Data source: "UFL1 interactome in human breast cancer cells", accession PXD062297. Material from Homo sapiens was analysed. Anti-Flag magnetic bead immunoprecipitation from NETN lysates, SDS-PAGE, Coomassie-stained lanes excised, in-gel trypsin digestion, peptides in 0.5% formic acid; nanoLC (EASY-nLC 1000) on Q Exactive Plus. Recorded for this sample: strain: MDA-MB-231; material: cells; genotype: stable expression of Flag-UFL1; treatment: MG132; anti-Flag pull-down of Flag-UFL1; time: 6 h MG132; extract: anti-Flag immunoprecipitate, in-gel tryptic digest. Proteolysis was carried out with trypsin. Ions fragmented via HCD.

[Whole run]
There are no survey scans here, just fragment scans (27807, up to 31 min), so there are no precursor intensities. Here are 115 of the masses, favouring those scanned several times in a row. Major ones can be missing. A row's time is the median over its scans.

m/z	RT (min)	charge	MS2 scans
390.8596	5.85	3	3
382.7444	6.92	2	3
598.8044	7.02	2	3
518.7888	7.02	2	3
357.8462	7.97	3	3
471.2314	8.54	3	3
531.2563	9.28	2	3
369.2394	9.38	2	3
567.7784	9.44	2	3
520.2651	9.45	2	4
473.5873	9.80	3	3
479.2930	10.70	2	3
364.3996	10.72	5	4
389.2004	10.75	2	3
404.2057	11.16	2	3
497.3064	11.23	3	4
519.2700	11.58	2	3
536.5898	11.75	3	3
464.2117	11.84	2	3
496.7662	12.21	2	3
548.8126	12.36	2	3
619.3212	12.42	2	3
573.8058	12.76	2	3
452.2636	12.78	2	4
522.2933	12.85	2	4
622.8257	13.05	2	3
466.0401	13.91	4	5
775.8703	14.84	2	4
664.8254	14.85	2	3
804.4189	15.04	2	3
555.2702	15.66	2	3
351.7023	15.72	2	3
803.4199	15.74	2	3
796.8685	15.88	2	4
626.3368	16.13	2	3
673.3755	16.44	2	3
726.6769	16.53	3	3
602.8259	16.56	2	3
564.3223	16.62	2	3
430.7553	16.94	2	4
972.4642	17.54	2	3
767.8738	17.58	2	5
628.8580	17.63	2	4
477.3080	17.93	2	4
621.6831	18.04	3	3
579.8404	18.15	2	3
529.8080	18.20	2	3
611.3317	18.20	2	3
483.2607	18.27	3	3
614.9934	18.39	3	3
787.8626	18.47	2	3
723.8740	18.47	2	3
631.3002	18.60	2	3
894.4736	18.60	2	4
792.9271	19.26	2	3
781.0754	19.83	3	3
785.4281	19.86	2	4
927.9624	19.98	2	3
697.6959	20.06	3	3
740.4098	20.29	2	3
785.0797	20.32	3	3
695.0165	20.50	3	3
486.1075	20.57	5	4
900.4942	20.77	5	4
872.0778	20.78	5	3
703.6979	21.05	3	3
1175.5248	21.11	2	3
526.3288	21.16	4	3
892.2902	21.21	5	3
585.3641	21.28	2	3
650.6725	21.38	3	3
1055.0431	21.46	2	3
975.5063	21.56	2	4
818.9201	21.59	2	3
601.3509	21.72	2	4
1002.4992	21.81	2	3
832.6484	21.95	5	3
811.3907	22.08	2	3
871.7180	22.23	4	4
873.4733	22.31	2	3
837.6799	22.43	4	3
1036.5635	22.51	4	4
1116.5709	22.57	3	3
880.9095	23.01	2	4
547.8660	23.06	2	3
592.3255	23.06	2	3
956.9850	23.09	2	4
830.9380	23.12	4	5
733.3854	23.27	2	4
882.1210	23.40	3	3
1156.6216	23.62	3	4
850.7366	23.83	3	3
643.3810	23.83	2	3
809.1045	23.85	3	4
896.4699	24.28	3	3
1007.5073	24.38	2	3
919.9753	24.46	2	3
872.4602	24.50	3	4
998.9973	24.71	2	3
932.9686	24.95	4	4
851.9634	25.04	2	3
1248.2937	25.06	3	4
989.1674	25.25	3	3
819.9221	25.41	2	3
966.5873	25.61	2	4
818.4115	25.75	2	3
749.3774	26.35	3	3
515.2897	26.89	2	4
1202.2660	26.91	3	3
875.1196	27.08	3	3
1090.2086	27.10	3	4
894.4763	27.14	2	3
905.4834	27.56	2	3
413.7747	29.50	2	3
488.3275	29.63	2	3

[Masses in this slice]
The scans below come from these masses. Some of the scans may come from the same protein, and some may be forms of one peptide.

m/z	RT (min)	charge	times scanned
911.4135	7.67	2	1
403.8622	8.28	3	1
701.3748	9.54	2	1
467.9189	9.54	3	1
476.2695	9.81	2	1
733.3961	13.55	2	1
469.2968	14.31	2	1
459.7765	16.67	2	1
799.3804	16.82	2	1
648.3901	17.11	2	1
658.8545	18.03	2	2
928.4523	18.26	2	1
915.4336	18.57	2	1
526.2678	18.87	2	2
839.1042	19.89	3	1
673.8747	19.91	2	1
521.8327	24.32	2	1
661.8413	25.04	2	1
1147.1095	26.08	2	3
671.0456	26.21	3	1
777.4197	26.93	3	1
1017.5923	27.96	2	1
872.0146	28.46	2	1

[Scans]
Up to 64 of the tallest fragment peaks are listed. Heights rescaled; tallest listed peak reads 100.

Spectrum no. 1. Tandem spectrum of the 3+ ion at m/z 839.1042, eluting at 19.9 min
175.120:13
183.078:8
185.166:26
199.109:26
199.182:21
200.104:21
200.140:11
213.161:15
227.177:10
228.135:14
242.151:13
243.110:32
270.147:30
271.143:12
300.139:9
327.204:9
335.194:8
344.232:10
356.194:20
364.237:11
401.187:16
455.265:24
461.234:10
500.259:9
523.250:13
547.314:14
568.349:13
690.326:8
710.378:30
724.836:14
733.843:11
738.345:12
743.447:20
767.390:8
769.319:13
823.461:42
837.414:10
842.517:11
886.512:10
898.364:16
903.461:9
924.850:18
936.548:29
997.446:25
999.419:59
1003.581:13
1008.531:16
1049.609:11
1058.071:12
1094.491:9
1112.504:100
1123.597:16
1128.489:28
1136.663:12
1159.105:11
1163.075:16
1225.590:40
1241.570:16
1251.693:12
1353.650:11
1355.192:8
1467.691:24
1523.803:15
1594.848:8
Ion assignments: 175.120 is y1 +R, 738.345 is y6, 837.414 is y7 +V, 997.446 is y8 +C[+57.0215], 1128.489 is y9 +M, 1241.570 is y10 +L, 227.177 is b2 +II, 364.237 is b3 +H, 199.182 is a2
Peptide call: IIHTDIKPENILMC[+57.0215]VDDAYVR (high, 90%)
From: SRSF protein kinase 2 (SRPK2, P78362)

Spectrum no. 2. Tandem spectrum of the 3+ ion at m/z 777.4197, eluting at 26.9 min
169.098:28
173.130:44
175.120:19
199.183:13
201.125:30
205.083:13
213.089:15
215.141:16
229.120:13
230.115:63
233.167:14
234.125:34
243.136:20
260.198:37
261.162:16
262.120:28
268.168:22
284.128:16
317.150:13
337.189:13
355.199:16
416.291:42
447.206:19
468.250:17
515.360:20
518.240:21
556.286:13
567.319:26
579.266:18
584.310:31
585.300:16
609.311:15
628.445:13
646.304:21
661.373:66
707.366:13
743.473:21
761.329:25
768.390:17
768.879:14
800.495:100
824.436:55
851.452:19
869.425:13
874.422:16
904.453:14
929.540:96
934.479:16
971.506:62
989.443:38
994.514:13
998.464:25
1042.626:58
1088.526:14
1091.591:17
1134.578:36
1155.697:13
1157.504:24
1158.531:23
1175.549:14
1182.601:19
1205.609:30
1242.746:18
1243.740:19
Ion assignments: 260.198 is y2 +IK, 416.291 is y4 +GV, 515.360 is y5 +V, 628.445 is y6 +L, 743.473 is y7 +D, 800.495 is y8 +G, 929.540 is y9 +E, 1042.626 is y10 +L, 1242.746 is y12 +SL, 262.120 is b2 +NF, 447.206 is b4 +NA, 518.240 is b5 +A, 646.304 is b6 +Q, 761.329 is b7 +D, 874.422 is b8 +L, 989.443 is b9 +D, 1175.549 is b11 +VS, 234.125 is a2, 1243.740 is y12 isotope
Peptide call: NFNAAQDLDVSLLEGDLVGVIK (very high, 99%)
From: Dynamin-binding protein (DNMBP, Q6XZF7)

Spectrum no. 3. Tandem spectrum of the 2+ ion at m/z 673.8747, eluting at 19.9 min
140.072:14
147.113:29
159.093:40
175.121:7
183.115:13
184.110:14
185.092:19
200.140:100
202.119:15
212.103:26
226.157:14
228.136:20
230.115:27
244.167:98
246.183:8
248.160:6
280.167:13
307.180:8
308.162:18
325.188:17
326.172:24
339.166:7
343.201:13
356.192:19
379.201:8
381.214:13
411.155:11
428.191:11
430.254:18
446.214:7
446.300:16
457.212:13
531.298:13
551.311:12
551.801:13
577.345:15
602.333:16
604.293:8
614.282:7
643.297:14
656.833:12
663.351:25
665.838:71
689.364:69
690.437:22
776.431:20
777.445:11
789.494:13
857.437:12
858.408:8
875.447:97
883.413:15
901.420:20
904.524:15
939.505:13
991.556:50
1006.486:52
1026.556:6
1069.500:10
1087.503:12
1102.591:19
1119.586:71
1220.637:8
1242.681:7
Ion assignments: 147.113 is y1 +K, 246.183 is y2 +V, 446.300 is y4 +TV, 577.345 is y5 +M, 789.494 is y7 +VL, 904.524 is y8 +D, 991.556 is y9 +S, 228.136 is b2 +NL, 356.192 is b3 +Q, 1102.591 is y10-NH3, 551.311 is y10-H2O^2, 551.801 is y10-NH3^2, 339.166 is b3-NH3, 200.140 is a2
Peptide call: NLQSDVLMTVVK (very high, 99%)
From: ATP-dependent DNA/RNA helicase DHX36 (DHX36, Q9H2U1)

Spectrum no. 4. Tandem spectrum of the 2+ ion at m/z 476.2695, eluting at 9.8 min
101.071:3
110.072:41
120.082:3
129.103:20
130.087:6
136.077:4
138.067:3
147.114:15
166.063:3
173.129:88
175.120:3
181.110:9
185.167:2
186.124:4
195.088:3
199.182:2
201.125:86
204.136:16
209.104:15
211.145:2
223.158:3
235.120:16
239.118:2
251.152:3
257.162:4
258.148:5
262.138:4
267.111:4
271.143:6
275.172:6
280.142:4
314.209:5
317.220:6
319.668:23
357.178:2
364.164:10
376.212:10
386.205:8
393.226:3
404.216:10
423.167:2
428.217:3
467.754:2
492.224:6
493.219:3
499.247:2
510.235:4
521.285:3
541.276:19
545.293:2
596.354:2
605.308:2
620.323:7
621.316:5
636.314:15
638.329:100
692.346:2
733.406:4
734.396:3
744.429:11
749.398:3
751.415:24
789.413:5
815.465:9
Ion assignments: 147.114 is y1 +K, 275.172 is y2 +Q, 404.216 is y3 +E, 541.276 is y4 +H, 271.143 is y4^2, 638.329 is y5 +P, 319.668 is y5^2, 751.415 is y6 +L, 376.212 is y6^2, 201.125 is b2 +SL, 314.209 is b3 +L, 129.103 is y1-H2O, 130.087 is y1-NH3, 257.162 is y2-H2O, 258.148 is y2-NH3, 386.205 is y3-H2O, 262.138 is y4-H2O^2, 620.323 is y5-H2O, 733.406 is y6-H2O, 173.129 is a2, 467.754 is parent-NH3^2, 211.145 is internal LP, 235.120 is internal PH, 239.118 is internal HE-CO, 267.111 is internal HE, 364.164 is internal PHE, 492.224 is internal PHEQ, 101.071 is Imm-Q, 110.072 is Imm-H
Peptide call: SLLPHEQK (very high, 99%)
From: Pre-rRNA-processing protein TSR1 homolog (TSR1, Q2NL82)

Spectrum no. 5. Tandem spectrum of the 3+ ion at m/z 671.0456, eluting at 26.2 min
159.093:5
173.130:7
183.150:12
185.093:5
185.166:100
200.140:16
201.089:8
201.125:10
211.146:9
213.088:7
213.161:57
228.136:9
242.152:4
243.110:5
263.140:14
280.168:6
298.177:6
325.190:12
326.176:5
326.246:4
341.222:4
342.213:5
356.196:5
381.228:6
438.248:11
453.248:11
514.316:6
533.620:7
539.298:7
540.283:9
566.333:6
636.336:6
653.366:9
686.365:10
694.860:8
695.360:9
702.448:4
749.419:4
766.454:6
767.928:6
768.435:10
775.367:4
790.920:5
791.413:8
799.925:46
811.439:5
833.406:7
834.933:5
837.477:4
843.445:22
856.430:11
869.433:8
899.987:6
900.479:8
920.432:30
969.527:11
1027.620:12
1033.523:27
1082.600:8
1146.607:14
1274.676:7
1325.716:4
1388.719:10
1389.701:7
Ion assignments: 381.228 is y3 +PHK, 438.248 is y4 +G, 539.298 is y5 +T, 686.365 is y6 +F, 833.406 is y7 +M[+15.9949], 920.432 is y8 +S, 1033.523 is y9 +L, 1146.607 is y10 +L, 1274.676 is y11 +Q, 1388.719 is y12 +N, 694.860 is y12^2, 799.925 is y14^2 +PL, 843.445 is y15^2 +S, 899.987 is y16^2 +I, 213.161 is b2 +LV, 326.246 is b3 +I, 969.527 is y9-CH4SO, 767.928 is y14-CH4SO^2, 790.920 is y14-H2O^2, 791.413 is y14-NH3^2, 834.933 is y15-NH3^2, 185.166 is a2, 173.130 is internal IS-CO, 183.150 is internal PL-CO, 185.093 is internal SP, 200.140 is internal LN-CO, 201.125 is internal IS, 211.146 is internal PL, 228.136 is internal LN, 242.152 is internal QL, 243.110 is internal NQ, 280.168 is internal ISP-H2O, 298.177 is internal ISP, 325.190 is internal PLN, 356.196 is internal LNQ, 453.248 is internal PLNQ, 566.333 is internal PLNQL, 695.360 is y12^2 isotope, 768.435 is y14-CH4SO^2 isotope
Peptide call: LVISPLNQLLSM[+15.9949]FTGPHK (very high, 99%)
From: Dynamin-binding protein (DNMBP, Q6XZF7)

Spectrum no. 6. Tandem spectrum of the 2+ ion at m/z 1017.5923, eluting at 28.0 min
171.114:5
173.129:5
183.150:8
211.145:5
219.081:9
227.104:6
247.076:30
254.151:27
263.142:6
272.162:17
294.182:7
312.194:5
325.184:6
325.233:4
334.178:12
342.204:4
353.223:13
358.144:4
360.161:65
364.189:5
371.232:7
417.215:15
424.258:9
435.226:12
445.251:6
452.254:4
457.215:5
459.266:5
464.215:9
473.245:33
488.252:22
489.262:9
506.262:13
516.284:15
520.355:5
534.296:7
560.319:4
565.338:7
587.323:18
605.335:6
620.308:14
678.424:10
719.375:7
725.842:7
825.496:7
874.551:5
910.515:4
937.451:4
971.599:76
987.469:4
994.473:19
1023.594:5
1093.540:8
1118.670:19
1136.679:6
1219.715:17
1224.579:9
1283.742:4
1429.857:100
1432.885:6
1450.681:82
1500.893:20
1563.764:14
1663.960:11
Ion assignments: 294.182 is y2 +FK, 520.355 is y4 +LL, 874.551 is y8, 971.599 is y9 +P, 1118.670 is y10 +F, 1219.715 is y11 +T, 1429.857 is y13 +PI, 1500.893 is y14 +A, 1663.960 is y15 +Y, 171.114 is b2 +VA, 272.162 is b3 +T, 371.232 is b4 +V, 534.296 is b5 +Y, 605.335 is b6 +A, 254.151 is b3-H2O, 353.223 is b4-H2O, 516.284 is b5-H2O, 587.323 is b6-H2O, 183.150 is internal PI-CO, 211.145 is internal PI, 263.142 is internal VY, 312.194 is internal PIT, 334.178 is internal VYA, 364.189 is internal TVY, 435.226 is internal ATVY, 445.251 is internal YAPI, 452.254 is internal PPASV, 459.266 is internal PITF, 565.338 is internal PPASVL
Peptide call: VATVYAPITFPPASVLLFK (very high, 99%)
From: Pre-rRNA-processing protein TSR1 homolog (TSR1, Q2NL82)

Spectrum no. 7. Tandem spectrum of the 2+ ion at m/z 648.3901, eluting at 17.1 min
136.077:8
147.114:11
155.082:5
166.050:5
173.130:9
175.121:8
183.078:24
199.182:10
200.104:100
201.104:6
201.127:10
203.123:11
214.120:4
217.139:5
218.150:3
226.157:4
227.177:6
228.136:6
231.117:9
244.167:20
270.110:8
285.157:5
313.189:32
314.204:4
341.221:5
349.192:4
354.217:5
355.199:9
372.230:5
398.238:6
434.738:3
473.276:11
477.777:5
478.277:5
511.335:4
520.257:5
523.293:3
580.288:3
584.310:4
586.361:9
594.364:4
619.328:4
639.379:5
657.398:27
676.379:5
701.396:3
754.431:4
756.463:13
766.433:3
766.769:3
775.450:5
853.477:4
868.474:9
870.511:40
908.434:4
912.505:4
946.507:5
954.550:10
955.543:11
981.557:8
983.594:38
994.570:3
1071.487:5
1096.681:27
Ion assignments: no ion series assigned
Peptide call: no confident match

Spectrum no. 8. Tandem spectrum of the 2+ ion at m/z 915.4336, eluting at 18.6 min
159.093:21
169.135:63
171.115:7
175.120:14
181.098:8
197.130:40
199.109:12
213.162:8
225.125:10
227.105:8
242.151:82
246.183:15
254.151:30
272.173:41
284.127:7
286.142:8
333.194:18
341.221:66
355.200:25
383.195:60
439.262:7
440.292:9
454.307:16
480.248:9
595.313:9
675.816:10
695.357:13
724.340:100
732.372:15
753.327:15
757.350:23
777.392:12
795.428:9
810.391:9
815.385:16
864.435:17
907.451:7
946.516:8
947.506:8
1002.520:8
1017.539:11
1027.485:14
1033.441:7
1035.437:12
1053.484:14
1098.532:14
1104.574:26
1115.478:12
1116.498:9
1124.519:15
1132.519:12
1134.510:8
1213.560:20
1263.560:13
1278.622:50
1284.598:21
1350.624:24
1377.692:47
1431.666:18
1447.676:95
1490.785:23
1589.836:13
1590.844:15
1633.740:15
Ion assignments: 333.194 is y2 +WK, 695.357 is y5 +YAQ, 810.391 is y6 +D, 1053.484 is y8 +GW, 1124.519 is y9 +A, 1350.624 is y11 +PE, 675.816 is y11^2, 1447.676 is y12 +P, 724.340 is y12^2, 1633.740 is y14 +GE, 197.130 is b2 +PV, 254.151 is b3 +G, 383.195 is b4 +E, 480.248 is b5 +P, 169.135 is a2, 355.200 is a4, 284.127 is internal GEP, 286.142 is internal VGE, 159.093 is Imm-W
Peptide call: PVGEPPEAGWDYAQWK (very high, 99%)
From: Coiled-coil domain-containing protein 9B (CCDC9B, Q6ZUT6)

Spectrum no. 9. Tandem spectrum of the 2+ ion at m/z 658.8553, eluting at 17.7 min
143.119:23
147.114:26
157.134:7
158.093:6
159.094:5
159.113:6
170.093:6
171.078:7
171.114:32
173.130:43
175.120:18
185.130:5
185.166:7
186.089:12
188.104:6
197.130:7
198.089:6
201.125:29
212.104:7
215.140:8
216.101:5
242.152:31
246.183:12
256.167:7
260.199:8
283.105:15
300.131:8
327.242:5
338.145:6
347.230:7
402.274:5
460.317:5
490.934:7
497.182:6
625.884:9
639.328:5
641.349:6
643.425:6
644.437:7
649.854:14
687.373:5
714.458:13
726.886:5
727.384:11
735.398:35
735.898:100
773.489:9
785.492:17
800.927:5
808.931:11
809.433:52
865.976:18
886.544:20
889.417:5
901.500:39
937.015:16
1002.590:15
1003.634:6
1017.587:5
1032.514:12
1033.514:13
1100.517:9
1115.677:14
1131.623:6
Ion assignments: 147.114 is y1 +K, 260.199 is y2 +L, 402.274 is y4 +AA, 643.425 is y6 +LQ, 714.458 is y7 +A, 785.492 is y8 +A, 886.544 is y9 +T, 1017.587 is y10 +M, 1131.623 is y11 +N, 186.089 is b2 +QG, 300.131 is b3 +N, 283.105 is b3-NH3, 158.093 is a2, 649.854 is parent-H2O^2
Peptide call: QGNMTAALQAALK (very high, 99%)
From: Actin-related protein 2/3 complex subunit 5 (ARPC5, O15511)

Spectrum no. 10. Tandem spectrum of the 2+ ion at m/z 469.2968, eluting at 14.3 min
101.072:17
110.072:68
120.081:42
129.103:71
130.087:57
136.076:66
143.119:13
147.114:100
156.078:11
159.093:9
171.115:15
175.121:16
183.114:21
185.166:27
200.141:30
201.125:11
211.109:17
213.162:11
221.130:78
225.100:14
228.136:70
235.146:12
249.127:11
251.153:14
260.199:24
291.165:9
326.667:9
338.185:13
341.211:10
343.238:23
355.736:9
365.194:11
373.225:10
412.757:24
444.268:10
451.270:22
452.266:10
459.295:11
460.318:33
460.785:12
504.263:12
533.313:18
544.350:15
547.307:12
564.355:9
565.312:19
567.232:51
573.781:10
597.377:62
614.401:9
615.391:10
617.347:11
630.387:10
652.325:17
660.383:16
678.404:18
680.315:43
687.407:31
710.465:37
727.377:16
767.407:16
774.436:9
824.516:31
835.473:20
Ion assignments: 147.114 is y1 +K, 260.199 is y2 +I, 460.318 is y4 +SI, 597.377 is y5 +H, 710.465 is y6 +I, 355.736 is y6^2, 824.516 is y7 +N, 412.757 is y7^2, 228.136 is b2 +LN, 565.312 is b5 +IHS, 678.404 is b6 +I, 129.103 is y1-H2O, 130.087 is y1-NH3, 211.109 is b2-NH3, 547.307 is b5-H2O, 660.383 is b6-H2O, 200.141 is a2, 460.785 is parent-NH3^2, 338.185 is internal IHS, 365.194 is internal NIH, 451.270 is internal IHSI, 110.072 is Imm-H
Peptide call: LNIHSIIK (very high, 99%)
From: Dynamin-binding protein (DNMBP, Q6XZF7)

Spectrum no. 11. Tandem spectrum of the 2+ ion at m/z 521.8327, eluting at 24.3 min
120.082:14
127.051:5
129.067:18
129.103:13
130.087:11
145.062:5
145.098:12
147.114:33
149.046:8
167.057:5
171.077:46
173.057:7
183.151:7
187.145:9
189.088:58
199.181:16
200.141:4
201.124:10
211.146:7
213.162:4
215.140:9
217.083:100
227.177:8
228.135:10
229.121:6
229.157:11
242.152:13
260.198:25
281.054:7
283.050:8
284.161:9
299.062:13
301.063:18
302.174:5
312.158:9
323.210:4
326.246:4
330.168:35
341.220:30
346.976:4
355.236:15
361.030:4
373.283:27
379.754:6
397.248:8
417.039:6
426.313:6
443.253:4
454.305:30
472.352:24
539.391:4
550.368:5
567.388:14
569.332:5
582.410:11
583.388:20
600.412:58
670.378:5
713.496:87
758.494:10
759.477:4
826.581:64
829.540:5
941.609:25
Ion assignments: 147.114 is y1 +K, 260.198 is y2 +L, 373.283 is y3 +L, 472.352 is y4 +V, 600.412 is y5 +Q, 713.496 is y6 +L, 826.581 is y7 +L, 941.609 is y8 +D, 217.083 is b2 +TD, 330.168 is b3 +L, 443.253 is b4 +L, 670.378 is b6 +QV, 129.103 is y1-H2O, 130.087 is y1-NH3, 583.388 is y5-NH3, 312.158 is b3-H2O, 189.088 is a2, 302.174 is a3, 199.181 is internal LL-CO, 200.141 is internal QV-CO, 201.124 is internal DL-CO, 213.162 is internal VL, 227.177 is internal LL, 228.135 is internal QV, 229.121 is internal DL, 242.152 is internal LQ, 326.246 is internal VLL, 341.220 is internal LQV, 355.236 is internal LLQ, 454.305 is internal LLQV
Peptide call: TDLLQVLLK (very high, 99%)
From: Tetratricopeptide repeat protein 12 (TTC12, Q9H892)

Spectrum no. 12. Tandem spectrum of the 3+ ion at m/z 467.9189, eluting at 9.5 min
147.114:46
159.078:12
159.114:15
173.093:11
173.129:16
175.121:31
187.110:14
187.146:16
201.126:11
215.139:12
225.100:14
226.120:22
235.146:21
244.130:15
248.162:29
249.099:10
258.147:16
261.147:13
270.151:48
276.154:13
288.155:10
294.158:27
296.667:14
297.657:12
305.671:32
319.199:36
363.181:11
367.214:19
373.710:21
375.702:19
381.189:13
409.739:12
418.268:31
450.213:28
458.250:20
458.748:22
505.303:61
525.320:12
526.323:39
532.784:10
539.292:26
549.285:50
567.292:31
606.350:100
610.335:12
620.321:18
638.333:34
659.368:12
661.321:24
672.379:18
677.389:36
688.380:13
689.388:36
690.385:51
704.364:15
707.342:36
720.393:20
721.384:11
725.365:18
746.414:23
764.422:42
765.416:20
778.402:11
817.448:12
Ion assignments: 147.114 is y1 +K, 248.162 is y2 +T, 319.199 is y3 +A, 418.268 is y4 +V, 505.303 is y5 +S, 606.350 is y6 +T, 677.389 is y7 +A, 764.422 is y8 +S, 294.158 is b3 +GVH, 381.189 is b4 +S, 567.292 is b6 +SV, 638.333 is b7 +A, 725.365 is b8 +S, 363.181 is b8^2, 201.126 is y4-NH3^2, 659.368 is y7-H2O, 746.414 is y8-H2O, 373.710 is y8-H2O^2, 817.448 is y9-H2O, 450.213 is b5-H2O, 549.285 is b6-H2O, 620.321 is b7-H2O, 707.342 is b8-H2O, 610.335 is a7, 159.078 is internal AS, 159.114 is internal SV-CO, 173.093 is internal AT, 187.110 is internal SV, 225.100 is internal HS, 258.147 is internal SVA, 288.155 is internal TSV
Peptide call: GVHSSVASATSVATK (very high, 99%)
From: Ornithine aminotransferase, mitochondrial (OAT, P04181)

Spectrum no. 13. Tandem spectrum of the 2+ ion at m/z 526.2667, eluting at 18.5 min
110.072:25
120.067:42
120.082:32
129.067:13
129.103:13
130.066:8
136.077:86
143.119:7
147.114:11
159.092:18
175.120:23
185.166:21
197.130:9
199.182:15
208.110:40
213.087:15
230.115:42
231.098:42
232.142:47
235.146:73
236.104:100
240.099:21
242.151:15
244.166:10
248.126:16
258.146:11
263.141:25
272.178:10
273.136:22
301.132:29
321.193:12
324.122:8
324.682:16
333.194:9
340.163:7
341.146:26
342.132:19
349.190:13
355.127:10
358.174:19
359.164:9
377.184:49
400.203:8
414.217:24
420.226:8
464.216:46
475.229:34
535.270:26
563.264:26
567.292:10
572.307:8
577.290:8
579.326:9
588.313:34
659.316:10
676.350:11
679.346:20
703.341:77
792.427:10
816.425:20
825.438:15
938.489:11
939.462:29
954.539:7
Ion assignments: no ion series assigned
Peptide call: no reliable match

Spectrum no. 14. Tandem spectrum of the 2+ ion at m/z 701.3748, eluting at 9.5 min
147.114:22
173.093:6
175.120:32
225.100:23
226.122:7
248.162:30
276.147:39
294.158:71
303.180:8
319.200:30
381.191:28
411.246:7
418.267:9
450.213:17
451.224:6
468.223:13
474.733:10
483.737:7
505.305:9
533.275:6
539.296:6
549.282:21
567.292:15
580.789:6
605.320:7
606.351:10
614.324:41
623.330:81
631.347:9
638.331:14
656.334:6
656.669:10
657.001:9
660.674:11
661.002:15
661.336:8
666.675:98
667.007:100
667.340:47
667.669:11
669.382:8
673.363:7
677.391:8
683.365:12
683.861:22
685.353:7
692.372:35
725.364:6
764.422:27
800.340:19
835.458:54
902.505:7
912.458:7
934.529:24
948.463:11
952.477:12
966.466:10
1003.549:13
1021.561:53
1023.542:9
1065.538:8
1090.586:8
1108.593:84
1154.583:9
Same neutral mass as scan 12, at another charge and at about the same time. The peaks in common include that scan's y1, y2, y3, y4, y5, y6, y7 and y8.
Ion assignments: 147.114 is y1 +K, 248.162 is y2 +T, 319.200 is y3 +A, 418.267 is y4 +V, 505.305 is y5 +S, 606.351 is y6 +T, 677.391 is y7 +A, 764.422 is y8 +S, 835.458 is y9 +A, 934.529 is y10 +V, 1021.561 is y11 +S, 1108.593 is y12 +S, 623.330 is y13^2 +H, 294.158 is b3 +GVH, 381.191 is b4 +S, 468.223 is b5 +S, 567.292 is b6 +V, 638.331 is b7 +A, 725.364 is b8 +S, 1154.583 is b13, 1003.549 is y11-H2O, 1090.586 is y12-H2O, 614.324 is y13-H2O^2, 276.147 is b3-H2O, 450.213 is b5-H2O, 549.282 is b6-H2O, 966.466 is b11-H2O, 483.737 is b11-H2O^2, 1065.538 is b12-H2O, 533.275 is b12-H2O^2, 539.296 is a6, 692.372 is parent-H2O^2, 173.093 is internal AT, 225.100 is internal HS
Peptide call: GVHSSVASATSVATK (very high, 99%)
From: Ornithine aminotransferase, mitochondrial (OAT, P04181)

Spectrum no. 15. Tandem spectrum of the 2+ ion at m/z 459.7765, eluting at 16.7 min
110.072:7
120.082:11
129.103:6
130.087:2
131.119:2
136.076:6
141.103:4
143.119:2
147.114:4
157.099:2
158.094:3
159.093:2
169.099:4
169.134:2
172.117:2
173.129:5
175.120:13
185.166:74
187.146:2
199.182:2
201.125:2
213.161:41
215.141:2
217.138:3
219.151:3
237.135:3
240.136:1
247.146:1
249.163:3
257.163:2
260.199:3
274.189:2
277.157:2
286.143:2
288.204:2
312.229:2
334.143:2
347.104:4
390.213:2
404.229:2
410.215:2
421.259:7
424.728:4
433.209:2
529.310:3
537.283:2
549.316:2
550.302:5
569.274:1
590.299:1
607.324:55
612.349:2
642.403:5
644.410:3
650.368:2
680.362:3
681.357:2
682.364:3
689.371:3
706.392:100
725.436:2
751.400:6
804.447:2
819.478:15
Ion assignments: 175.120 is y1 +R, 274.189 is y2 +V, 421.259 is y3 +F, 550.302 is y4 +E, 607.324 is y5 +G, 706.392 is y6 +V, 819.478 is y7 +L, 213.161 is b2 +VL, 312.229 is b3 +V, 158.094 is y1-NH3, 257.163 is y2-NH3, 404.229 is y3-NH3, 590.299 is y5-NH3, 689.371 is y6-NH3, 185.166 is a2, 129.103 is internal VG-CO, 157.099 is internal VG, 219.151 is internal FV-CO, 247.146 is internal FV, 286.143 is internal VGE, 334.143 is internal GEF, 433.209 is internal VGEF, 120.082 is Imm-F
Peptide call: VLVGEFVR (very high, 99%)
From: Protein mono-ADP-ribosyltransferase PARP12 (PARP12, Q9H0J9)
Apparently also in the isolation window: APAMFNIR (2+, m/z 460.25): 169.099 is b2, 240.136 is b3, 288.204 is y2, 549.316 is y4, 680.362 is y5, 751.400 is y6

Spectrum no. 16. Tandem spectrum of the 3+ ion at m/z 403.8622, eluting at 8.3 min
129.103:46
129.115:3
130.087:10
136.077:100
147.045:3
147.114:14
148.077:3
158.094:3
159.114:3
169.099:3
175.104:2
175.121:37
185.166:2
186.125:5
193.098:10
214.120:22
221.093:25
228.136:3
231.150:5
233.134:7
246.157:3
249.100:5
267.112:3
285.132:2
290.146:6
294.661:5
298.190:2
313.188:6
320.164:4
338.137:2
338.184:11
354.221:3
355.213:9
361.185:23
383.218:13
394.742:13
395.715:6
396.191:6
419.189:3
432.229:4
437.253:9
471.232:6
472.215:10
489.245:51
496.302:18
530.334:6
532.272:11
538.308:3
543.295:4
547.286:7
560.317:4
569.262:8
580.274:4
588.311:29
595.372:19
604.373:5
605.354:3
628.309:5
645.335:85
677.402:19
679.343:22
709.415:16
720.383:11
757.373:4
Ion assignments: 175.121 is y1 +R, 472.215 is y3 +C[+57.0215]H, 313.188 is b3 +SKP, 158.094 is y1-NH3, 148.077 is y2-NH3^2, 129.115 is Imm-R
Peptide call: SKPMFFC[+57.0215]HR (very low, 35%)
From: AN1-type zinc finger protein 1 (ZFAND1, Q8TCF1), if the peptide is right
Apparently also in the isolation window: YGVQADR (2+, m/z 404.70): 221.093 is b2, 290.146 is y2, 361.185 is y3, 489.245 is y4, 588.311 is y5, 645.335 is y6

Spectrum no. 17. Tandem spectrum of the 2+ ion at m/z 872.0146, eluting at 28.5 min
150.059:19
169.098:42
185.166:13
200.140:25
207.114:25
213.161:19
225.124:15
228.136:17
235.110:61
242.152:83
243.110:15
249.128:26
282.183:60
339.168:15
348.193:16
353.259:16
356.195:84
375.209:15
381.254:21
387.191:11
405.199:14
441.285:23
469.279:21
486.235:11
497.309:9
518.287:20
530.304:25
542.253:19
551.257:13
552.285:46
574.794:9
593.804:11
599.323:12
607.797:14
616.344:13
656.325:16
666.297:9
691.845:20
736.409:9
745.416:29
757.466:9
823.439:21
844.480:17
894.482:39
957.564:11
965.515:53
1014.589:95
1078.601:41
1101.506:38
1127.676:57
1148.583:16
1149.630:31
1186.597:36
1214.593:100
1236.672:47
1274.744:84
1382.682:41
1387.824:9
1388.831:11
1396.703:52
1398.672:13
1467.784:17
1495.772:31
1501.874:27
Ion assignments: 405.199 is y3 +EEK, 518.287 is y4 +I, 745.416 is y6 +NI, 844.480 is y7 +V, 957.564 is y8 +L, 1014.589 is y9 +G, 1127.676 is y10 +L, 1274.744 is y11 +F, 1387.824 is y12 +I, 1501.874 is y13 +N, 242.152 is b2 +LQ, 356.195 is b3 +N, 469.279 is b4 +I, 616.344 is b5 +F, 387.191 is y3-H2O, 225.124 is b2-NH3, 339.168 is b3-NH3, 599.323 is b5-NH3, 441.285 is a4, 1388.831 is y12 isotope
Peptide call: LQNIFLGLVNIIEEK (very high, 99%)
From: U2 snRNP-associated SURP motif-containing protein (U2SURP, O15042)

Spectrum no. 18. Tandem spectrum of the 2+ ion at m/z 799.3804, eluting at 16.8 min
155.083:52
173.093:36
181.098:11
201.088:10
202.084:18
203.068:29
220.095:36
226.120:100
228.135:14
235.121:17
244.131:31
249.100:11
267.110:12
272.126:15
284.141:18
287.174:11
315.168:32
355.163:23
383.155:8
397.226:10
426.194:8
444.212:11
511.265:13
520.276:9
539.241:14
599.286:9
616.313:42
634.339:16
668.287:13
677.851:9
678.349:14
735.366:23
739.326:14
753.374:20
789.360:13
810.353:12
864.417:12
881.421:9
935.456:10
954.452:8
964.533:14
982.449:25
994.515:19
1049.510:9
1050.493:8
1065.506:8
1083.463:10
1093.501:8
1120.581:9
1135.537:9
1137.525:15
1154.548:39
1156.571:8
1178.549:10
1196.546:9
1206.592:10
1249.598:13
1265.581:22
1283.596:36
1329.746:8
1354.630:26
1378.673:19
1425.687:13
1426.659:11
Ion assignments: 220.095 is y2 +NS, 616.313 is y5 +PWL, 753.374 is y6 +H, 982.449 is b9, 1265.581 is b11 +PW, 1378.673 is b12 +L, 202.084 is y2-H2O, 203.068 is y2-NH3, 315.168 is y3-H2O, 599.286 is y5-NH3, 735.366 is y6-H2O, 397.226 is internal PWL, 511.265 is internal PWLN
Peptide call: ASAGEC[+57.0215]LRHPWLNS (high, 90%)
From: SRSF protein kinase 2 (SRPK2, P78362)

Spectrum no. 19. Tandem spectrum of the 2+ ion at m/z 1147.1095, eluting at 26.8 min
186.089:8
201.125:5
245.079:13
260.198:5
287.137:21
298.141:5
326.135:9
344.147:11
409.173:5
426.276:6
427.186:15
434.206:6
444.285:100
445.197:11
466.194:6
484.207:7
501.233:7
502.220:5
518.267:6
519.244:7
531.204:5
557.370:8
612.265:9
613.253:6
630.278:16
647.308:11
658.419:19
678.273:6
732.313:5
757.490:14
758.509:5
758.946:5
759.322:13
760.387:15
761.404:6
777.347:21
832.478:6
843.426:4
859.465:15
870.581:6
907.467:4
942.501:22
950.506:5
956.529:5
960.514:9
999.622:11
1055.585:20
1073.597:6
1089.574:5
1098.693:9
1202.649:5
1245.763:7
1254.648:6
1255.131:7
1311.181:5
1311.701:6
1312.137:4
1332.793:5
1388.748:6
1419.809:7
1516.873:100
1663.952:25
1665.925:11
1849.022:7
Ion assignments: 260.198 is y2 +LK, 444.285 is y4 +PS, 557.370 is y5 +I, 658.419 is y6 +T, 757.490 is y7 +V, 870.581 is y8 +I, 999.622 is y9 +E, 1098.693 is y10 +V, 1245.763 is y11 +F, 1332.793 is y12 +S, 1419.809 is y13 +S, 1516.873 is y14 +P, 758.946 is y14^2, 1663.952 is y15 +F, 832.478 is y15^2, 1849.022 is y17 +GQ, 245.079 is b2 +ED, 344.147 is b3 +V, 445.197 is b4 +T, 502.220 is b5 +G, 630.278 is b6 +Q, 777.347 is b7 +F, 426.276 is y4-H2O, 1073.597 is y20-H2O^2, 326.135 is b3-H2O, 427.186 is b4-H2O, 484.207 is b5-H2O, 612.265 is b6-H2O, 613.253 is b6-NH3, 186.089 is internal GQ, 201.125 is internal VT, 287.137 is internal TGQ, 434.206 is internal TGQF, 518.267 is internal PSSFV, 647.308 is internal PSSFVE
Peptide call: EDVTGQFPSSFVEIVTIPSLK (very high, 99%)
From: Dynamin-binding protein (DNMBP, Q6XZF7)

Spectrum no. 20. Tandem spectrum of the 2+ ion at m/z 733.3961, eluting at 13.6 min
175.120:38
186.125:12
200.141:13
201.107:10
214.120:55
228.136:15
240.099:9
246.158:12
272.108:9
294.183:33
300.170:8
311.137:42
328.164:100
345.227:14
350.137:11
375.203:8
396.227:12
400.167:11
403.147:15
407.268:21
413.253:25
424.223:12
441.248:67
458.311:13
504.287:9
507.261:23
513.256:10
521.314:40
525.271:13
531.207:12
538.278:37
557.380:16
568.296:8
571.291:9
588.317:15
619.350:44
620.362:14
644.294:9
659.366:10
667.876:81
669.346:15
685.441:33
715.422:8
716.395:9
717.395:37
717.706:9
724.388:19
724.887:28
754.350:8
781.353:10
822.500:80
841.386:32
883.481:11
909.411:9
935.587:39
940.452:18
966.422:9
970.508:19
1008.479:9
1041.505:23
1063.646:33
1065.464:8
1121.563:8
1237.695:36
Ion assignments: 175.120 is y1 +R, 246.158 is y2 +A, 345.227 is y3 +V, 458.311 is y4 +I, 557.380 is y5 +V, 685.441 is y6 +Q, 822.500 is y7 +H, 935.587 is y8 +L, 1063.646 is y9 +Q, 1237.695 is y10 +C[+71.0371], 619.350 is y10^2, 667.876 is y11^2 +P, 403.147 is b3 +MPC[+71.0371], 531.207 is b4 +Q, 644.294 is b5 +L, 781.353 is b6 +H, 909.411 is b7 +Q, 1008.479 is b8 +V, 1121.563 is b9 +I, 659.366 is y11-NH3^2, 201.107 is a2, 724.388 is parent-H2O^2, 724.887 is parent-NH3^2, 200.141 is internal QV-CO, 228.136 is internal QV, 272.108 is internal PC[+71.0371], 400.167 is internal PC[+71.0371]Q, 513.256 is internal PC[+71.0371]QL
Peptide call: MPC[+71.0371]QLHQVIVAR (high, 90%)
From: Calpain-2 catalytic subunit (CAPN2, P17655)

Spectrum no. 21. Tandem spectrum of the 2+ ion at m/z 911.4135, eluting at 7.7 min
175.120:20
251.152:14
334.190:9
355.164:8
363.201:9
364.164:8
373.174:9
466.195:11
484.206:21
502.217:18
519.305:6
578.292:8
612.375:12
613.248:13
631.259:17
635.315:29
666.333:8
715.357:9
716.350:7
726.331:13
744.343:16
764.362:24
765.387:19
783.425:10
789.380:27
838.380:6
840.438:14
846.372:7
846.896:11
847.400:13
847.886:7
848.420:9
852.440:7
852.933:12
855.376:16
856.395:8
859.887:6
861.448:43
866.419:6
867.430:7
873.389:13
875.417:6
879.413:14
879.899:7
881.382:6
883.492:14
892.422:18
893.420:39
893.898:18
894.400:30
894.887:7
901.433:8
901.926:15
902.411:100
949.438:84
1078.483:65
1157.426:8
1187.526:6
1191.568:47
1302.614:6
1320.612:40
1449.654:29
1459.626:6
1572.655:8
Ion assignments: 175.120 is y1 +R, 363.201 is y3 +ST, 578.292 is y5 +SQ, 635.315 is y6 +G, 764.362 is y7 +E, 892.422 is y8 +Q, 949.438 is y9 +G, 1078.483 is y10 +E, 1191.568 is y11 +L, 1320.612 is y12 +E, 1449.654 is y13 +E, 789.380 is y14^2 +K, 846.896 is y15^2 +D, 373.174 is b3 +EDK, 502.217 is b4 +E, 631.259 is b5 +E, 744.343 is b6 +L, 873.389 is b7 +E, 1459.626 is b13, 838.380 is y15-NH3^2, 355.164 is b3-H2O, 484.206 is b4-H2O, 613.248 is b5-H2O, 726.331 is b6-H2O, 855.376 is b7-H2O, 716.350 is a6, 902.411 is parent-H2O^2, 847.400 is y15^2 isotope
Peptide call: EDKEELEGQEGSQSTR (very high, 99%)
From: Coiled-coil domain-containing protein 9B (CCDC9B, Q6ZUT6)

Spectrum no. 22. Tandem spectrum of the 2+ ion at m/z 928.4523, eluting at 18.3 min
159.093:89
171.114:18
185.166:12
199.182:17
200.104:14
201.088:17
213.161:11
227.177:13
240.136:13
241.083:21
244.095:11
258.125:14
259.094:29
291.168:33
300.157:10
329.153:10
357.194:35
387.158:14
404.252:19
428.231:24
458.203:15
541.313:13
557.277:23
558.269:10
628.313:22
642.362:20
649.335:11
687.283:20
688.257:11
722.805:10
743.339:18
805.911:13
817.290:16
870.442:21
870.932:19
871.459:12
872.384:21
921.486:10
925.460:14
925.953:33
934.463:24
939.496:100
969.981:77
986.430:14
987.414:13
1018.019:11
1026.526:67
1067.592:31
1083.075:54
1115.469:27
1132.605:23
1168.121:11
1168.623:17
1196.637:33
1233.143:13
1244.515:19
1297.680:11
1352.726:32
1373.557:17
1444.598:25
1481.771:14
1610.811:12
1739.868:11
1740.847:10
Ion assignments: no ion series assigned
Peptide call: not identified

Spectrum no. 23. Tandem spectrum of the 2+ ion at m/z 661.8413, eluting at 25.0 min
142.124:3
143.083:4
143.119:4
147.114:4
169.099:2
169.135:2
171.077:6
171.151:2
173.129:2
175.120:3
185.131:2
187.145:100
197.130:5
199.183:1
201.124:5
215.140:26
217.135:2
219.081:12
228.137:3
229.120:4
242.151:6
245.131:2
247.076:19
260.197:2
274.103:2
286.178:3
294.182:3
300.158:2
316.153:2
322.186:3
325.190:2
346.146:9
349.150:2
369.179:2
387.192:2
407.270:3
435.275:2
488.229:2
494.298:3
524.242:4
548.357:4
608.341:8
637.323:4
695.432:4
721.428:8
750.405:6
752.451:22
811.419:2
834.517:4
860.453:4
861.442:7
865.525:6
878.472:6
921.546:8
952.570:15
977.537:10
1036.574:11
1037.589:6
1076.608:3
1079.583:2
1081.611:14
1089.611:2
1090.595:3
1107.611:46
Ion assignments: 147.114 is y1 +K, 294.182 is y2 +F, 524.242 is y4 +DD, 637.323 is y5 +I, 750.405 is y6 +L, 878.472 is y7 +Q, 977.537 is y8 +V, 1076.608 is y9 +V, 247.076 is b2 +DM, 346.146 is b3 +V, 860.453 is y7-H2O, 861.442 is y7-NH3, 219.081 is a2
Peptide call: DMVVQLIDDFK (very high, 99%)
From: SRSF protein kinase 2 (SRPK2, P78362)
Apparently also in the isolation window: AAVESLGFILFR (2+, m/z 661.88): 143.083 is b2, 175.120 is y1, 242.151 is b3, 435.275 is y3, 548.357 is y4, 695.432 is y5, 752.451 is y6, 952.570 is y8, 1081.611 is y9

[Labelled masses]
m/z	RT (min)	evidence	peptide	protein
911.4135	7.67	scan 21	EDKEELEGQEGSQSTR	CCDC9B
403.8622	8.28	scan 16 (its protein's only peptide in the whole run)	SKPMFFC[+57.0215]HR (only a guess)	ZFAND1, if the peptide is right (rests on one peptide)
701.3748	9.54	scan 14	GVHSSVASATSVATK	OAT
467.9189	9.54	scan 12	GVHSSVASATSVATK	OAT
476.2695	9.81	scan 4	SLLPHEQK	TSR1
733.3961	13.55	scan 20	MPC[+71.0371]QLHQVIVAR	CAPN2
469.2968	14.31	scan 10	LNIHSIIK	DNMBP
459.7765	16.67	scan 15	VLVGEFVR	PARP12
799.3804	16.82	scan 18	ASAGEC[+57.0215]LRHPWLNS	SRPK2
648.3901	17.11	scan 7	unassigned	-
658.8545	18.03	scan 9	QGNMTAALQAALK	ARPC5
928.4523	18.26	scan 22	unassigned	-
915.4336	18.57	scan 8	PVGEPPEAGWDYAQWK	CCDC9B
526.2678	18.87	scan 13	unassigned	-
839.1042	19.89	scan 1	IIHTDIKPENILMC[+57.0215]VDDAYVR	SRPK2
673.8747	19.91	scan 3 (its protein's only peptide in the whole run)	NLQSDVLMTVVK	DHX36 (rests on one peptide)
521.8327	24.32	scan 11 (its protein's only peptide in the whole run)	TDLLQVLLK	TTC12 (rests on one peptide)
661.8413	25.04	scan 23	DMVVQLIDDFK	SRPK2
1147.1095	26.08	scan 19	EDVTGQFPSSFVEIVTIPSLK	DNMBP
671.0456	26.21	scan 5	LVISPLNQLLSM[+15.9949]FTGPHK	DNMBP
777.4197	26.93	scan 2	NFNAAQDLDVSLLEGDLVGVIK	DNMBP
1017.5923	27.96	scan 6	VATVYAPITFPPASVLLFK	TSR1
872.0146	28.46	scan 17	LQNIFLGLVNIIEEK	U2SURP

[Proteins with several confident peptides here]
- Scans 1, 18 and 23: 3 peptides of SRSF protein kinase 2 (SRPK2, P78362). These scans cover residues 143-153, 210-230 and 675-688 of its 688 residues.
- Scans 2, 5, 10 and 19: 4 peptides of Dynamin-binding protein (DNMBP, Q6XZF7). These scans cover residues 45-65, 992-999, 1102-1119 and 1295-1316 of its 1577 residues.
- Scans 4 and 6: 2 peptides of Pre-rRNA-processing protein TSR1 homolog (TSR1, Q2NL82). These scans cover residues 583-590 and 651-669 of its 804 residues.
- Scans 8 and 21: 2 peptides of Coiled-coil domain-containing protein 9B (CCDC9B, Q6ZUT6). These scans cover residues 224-239 and 345-360 of its 534 residues.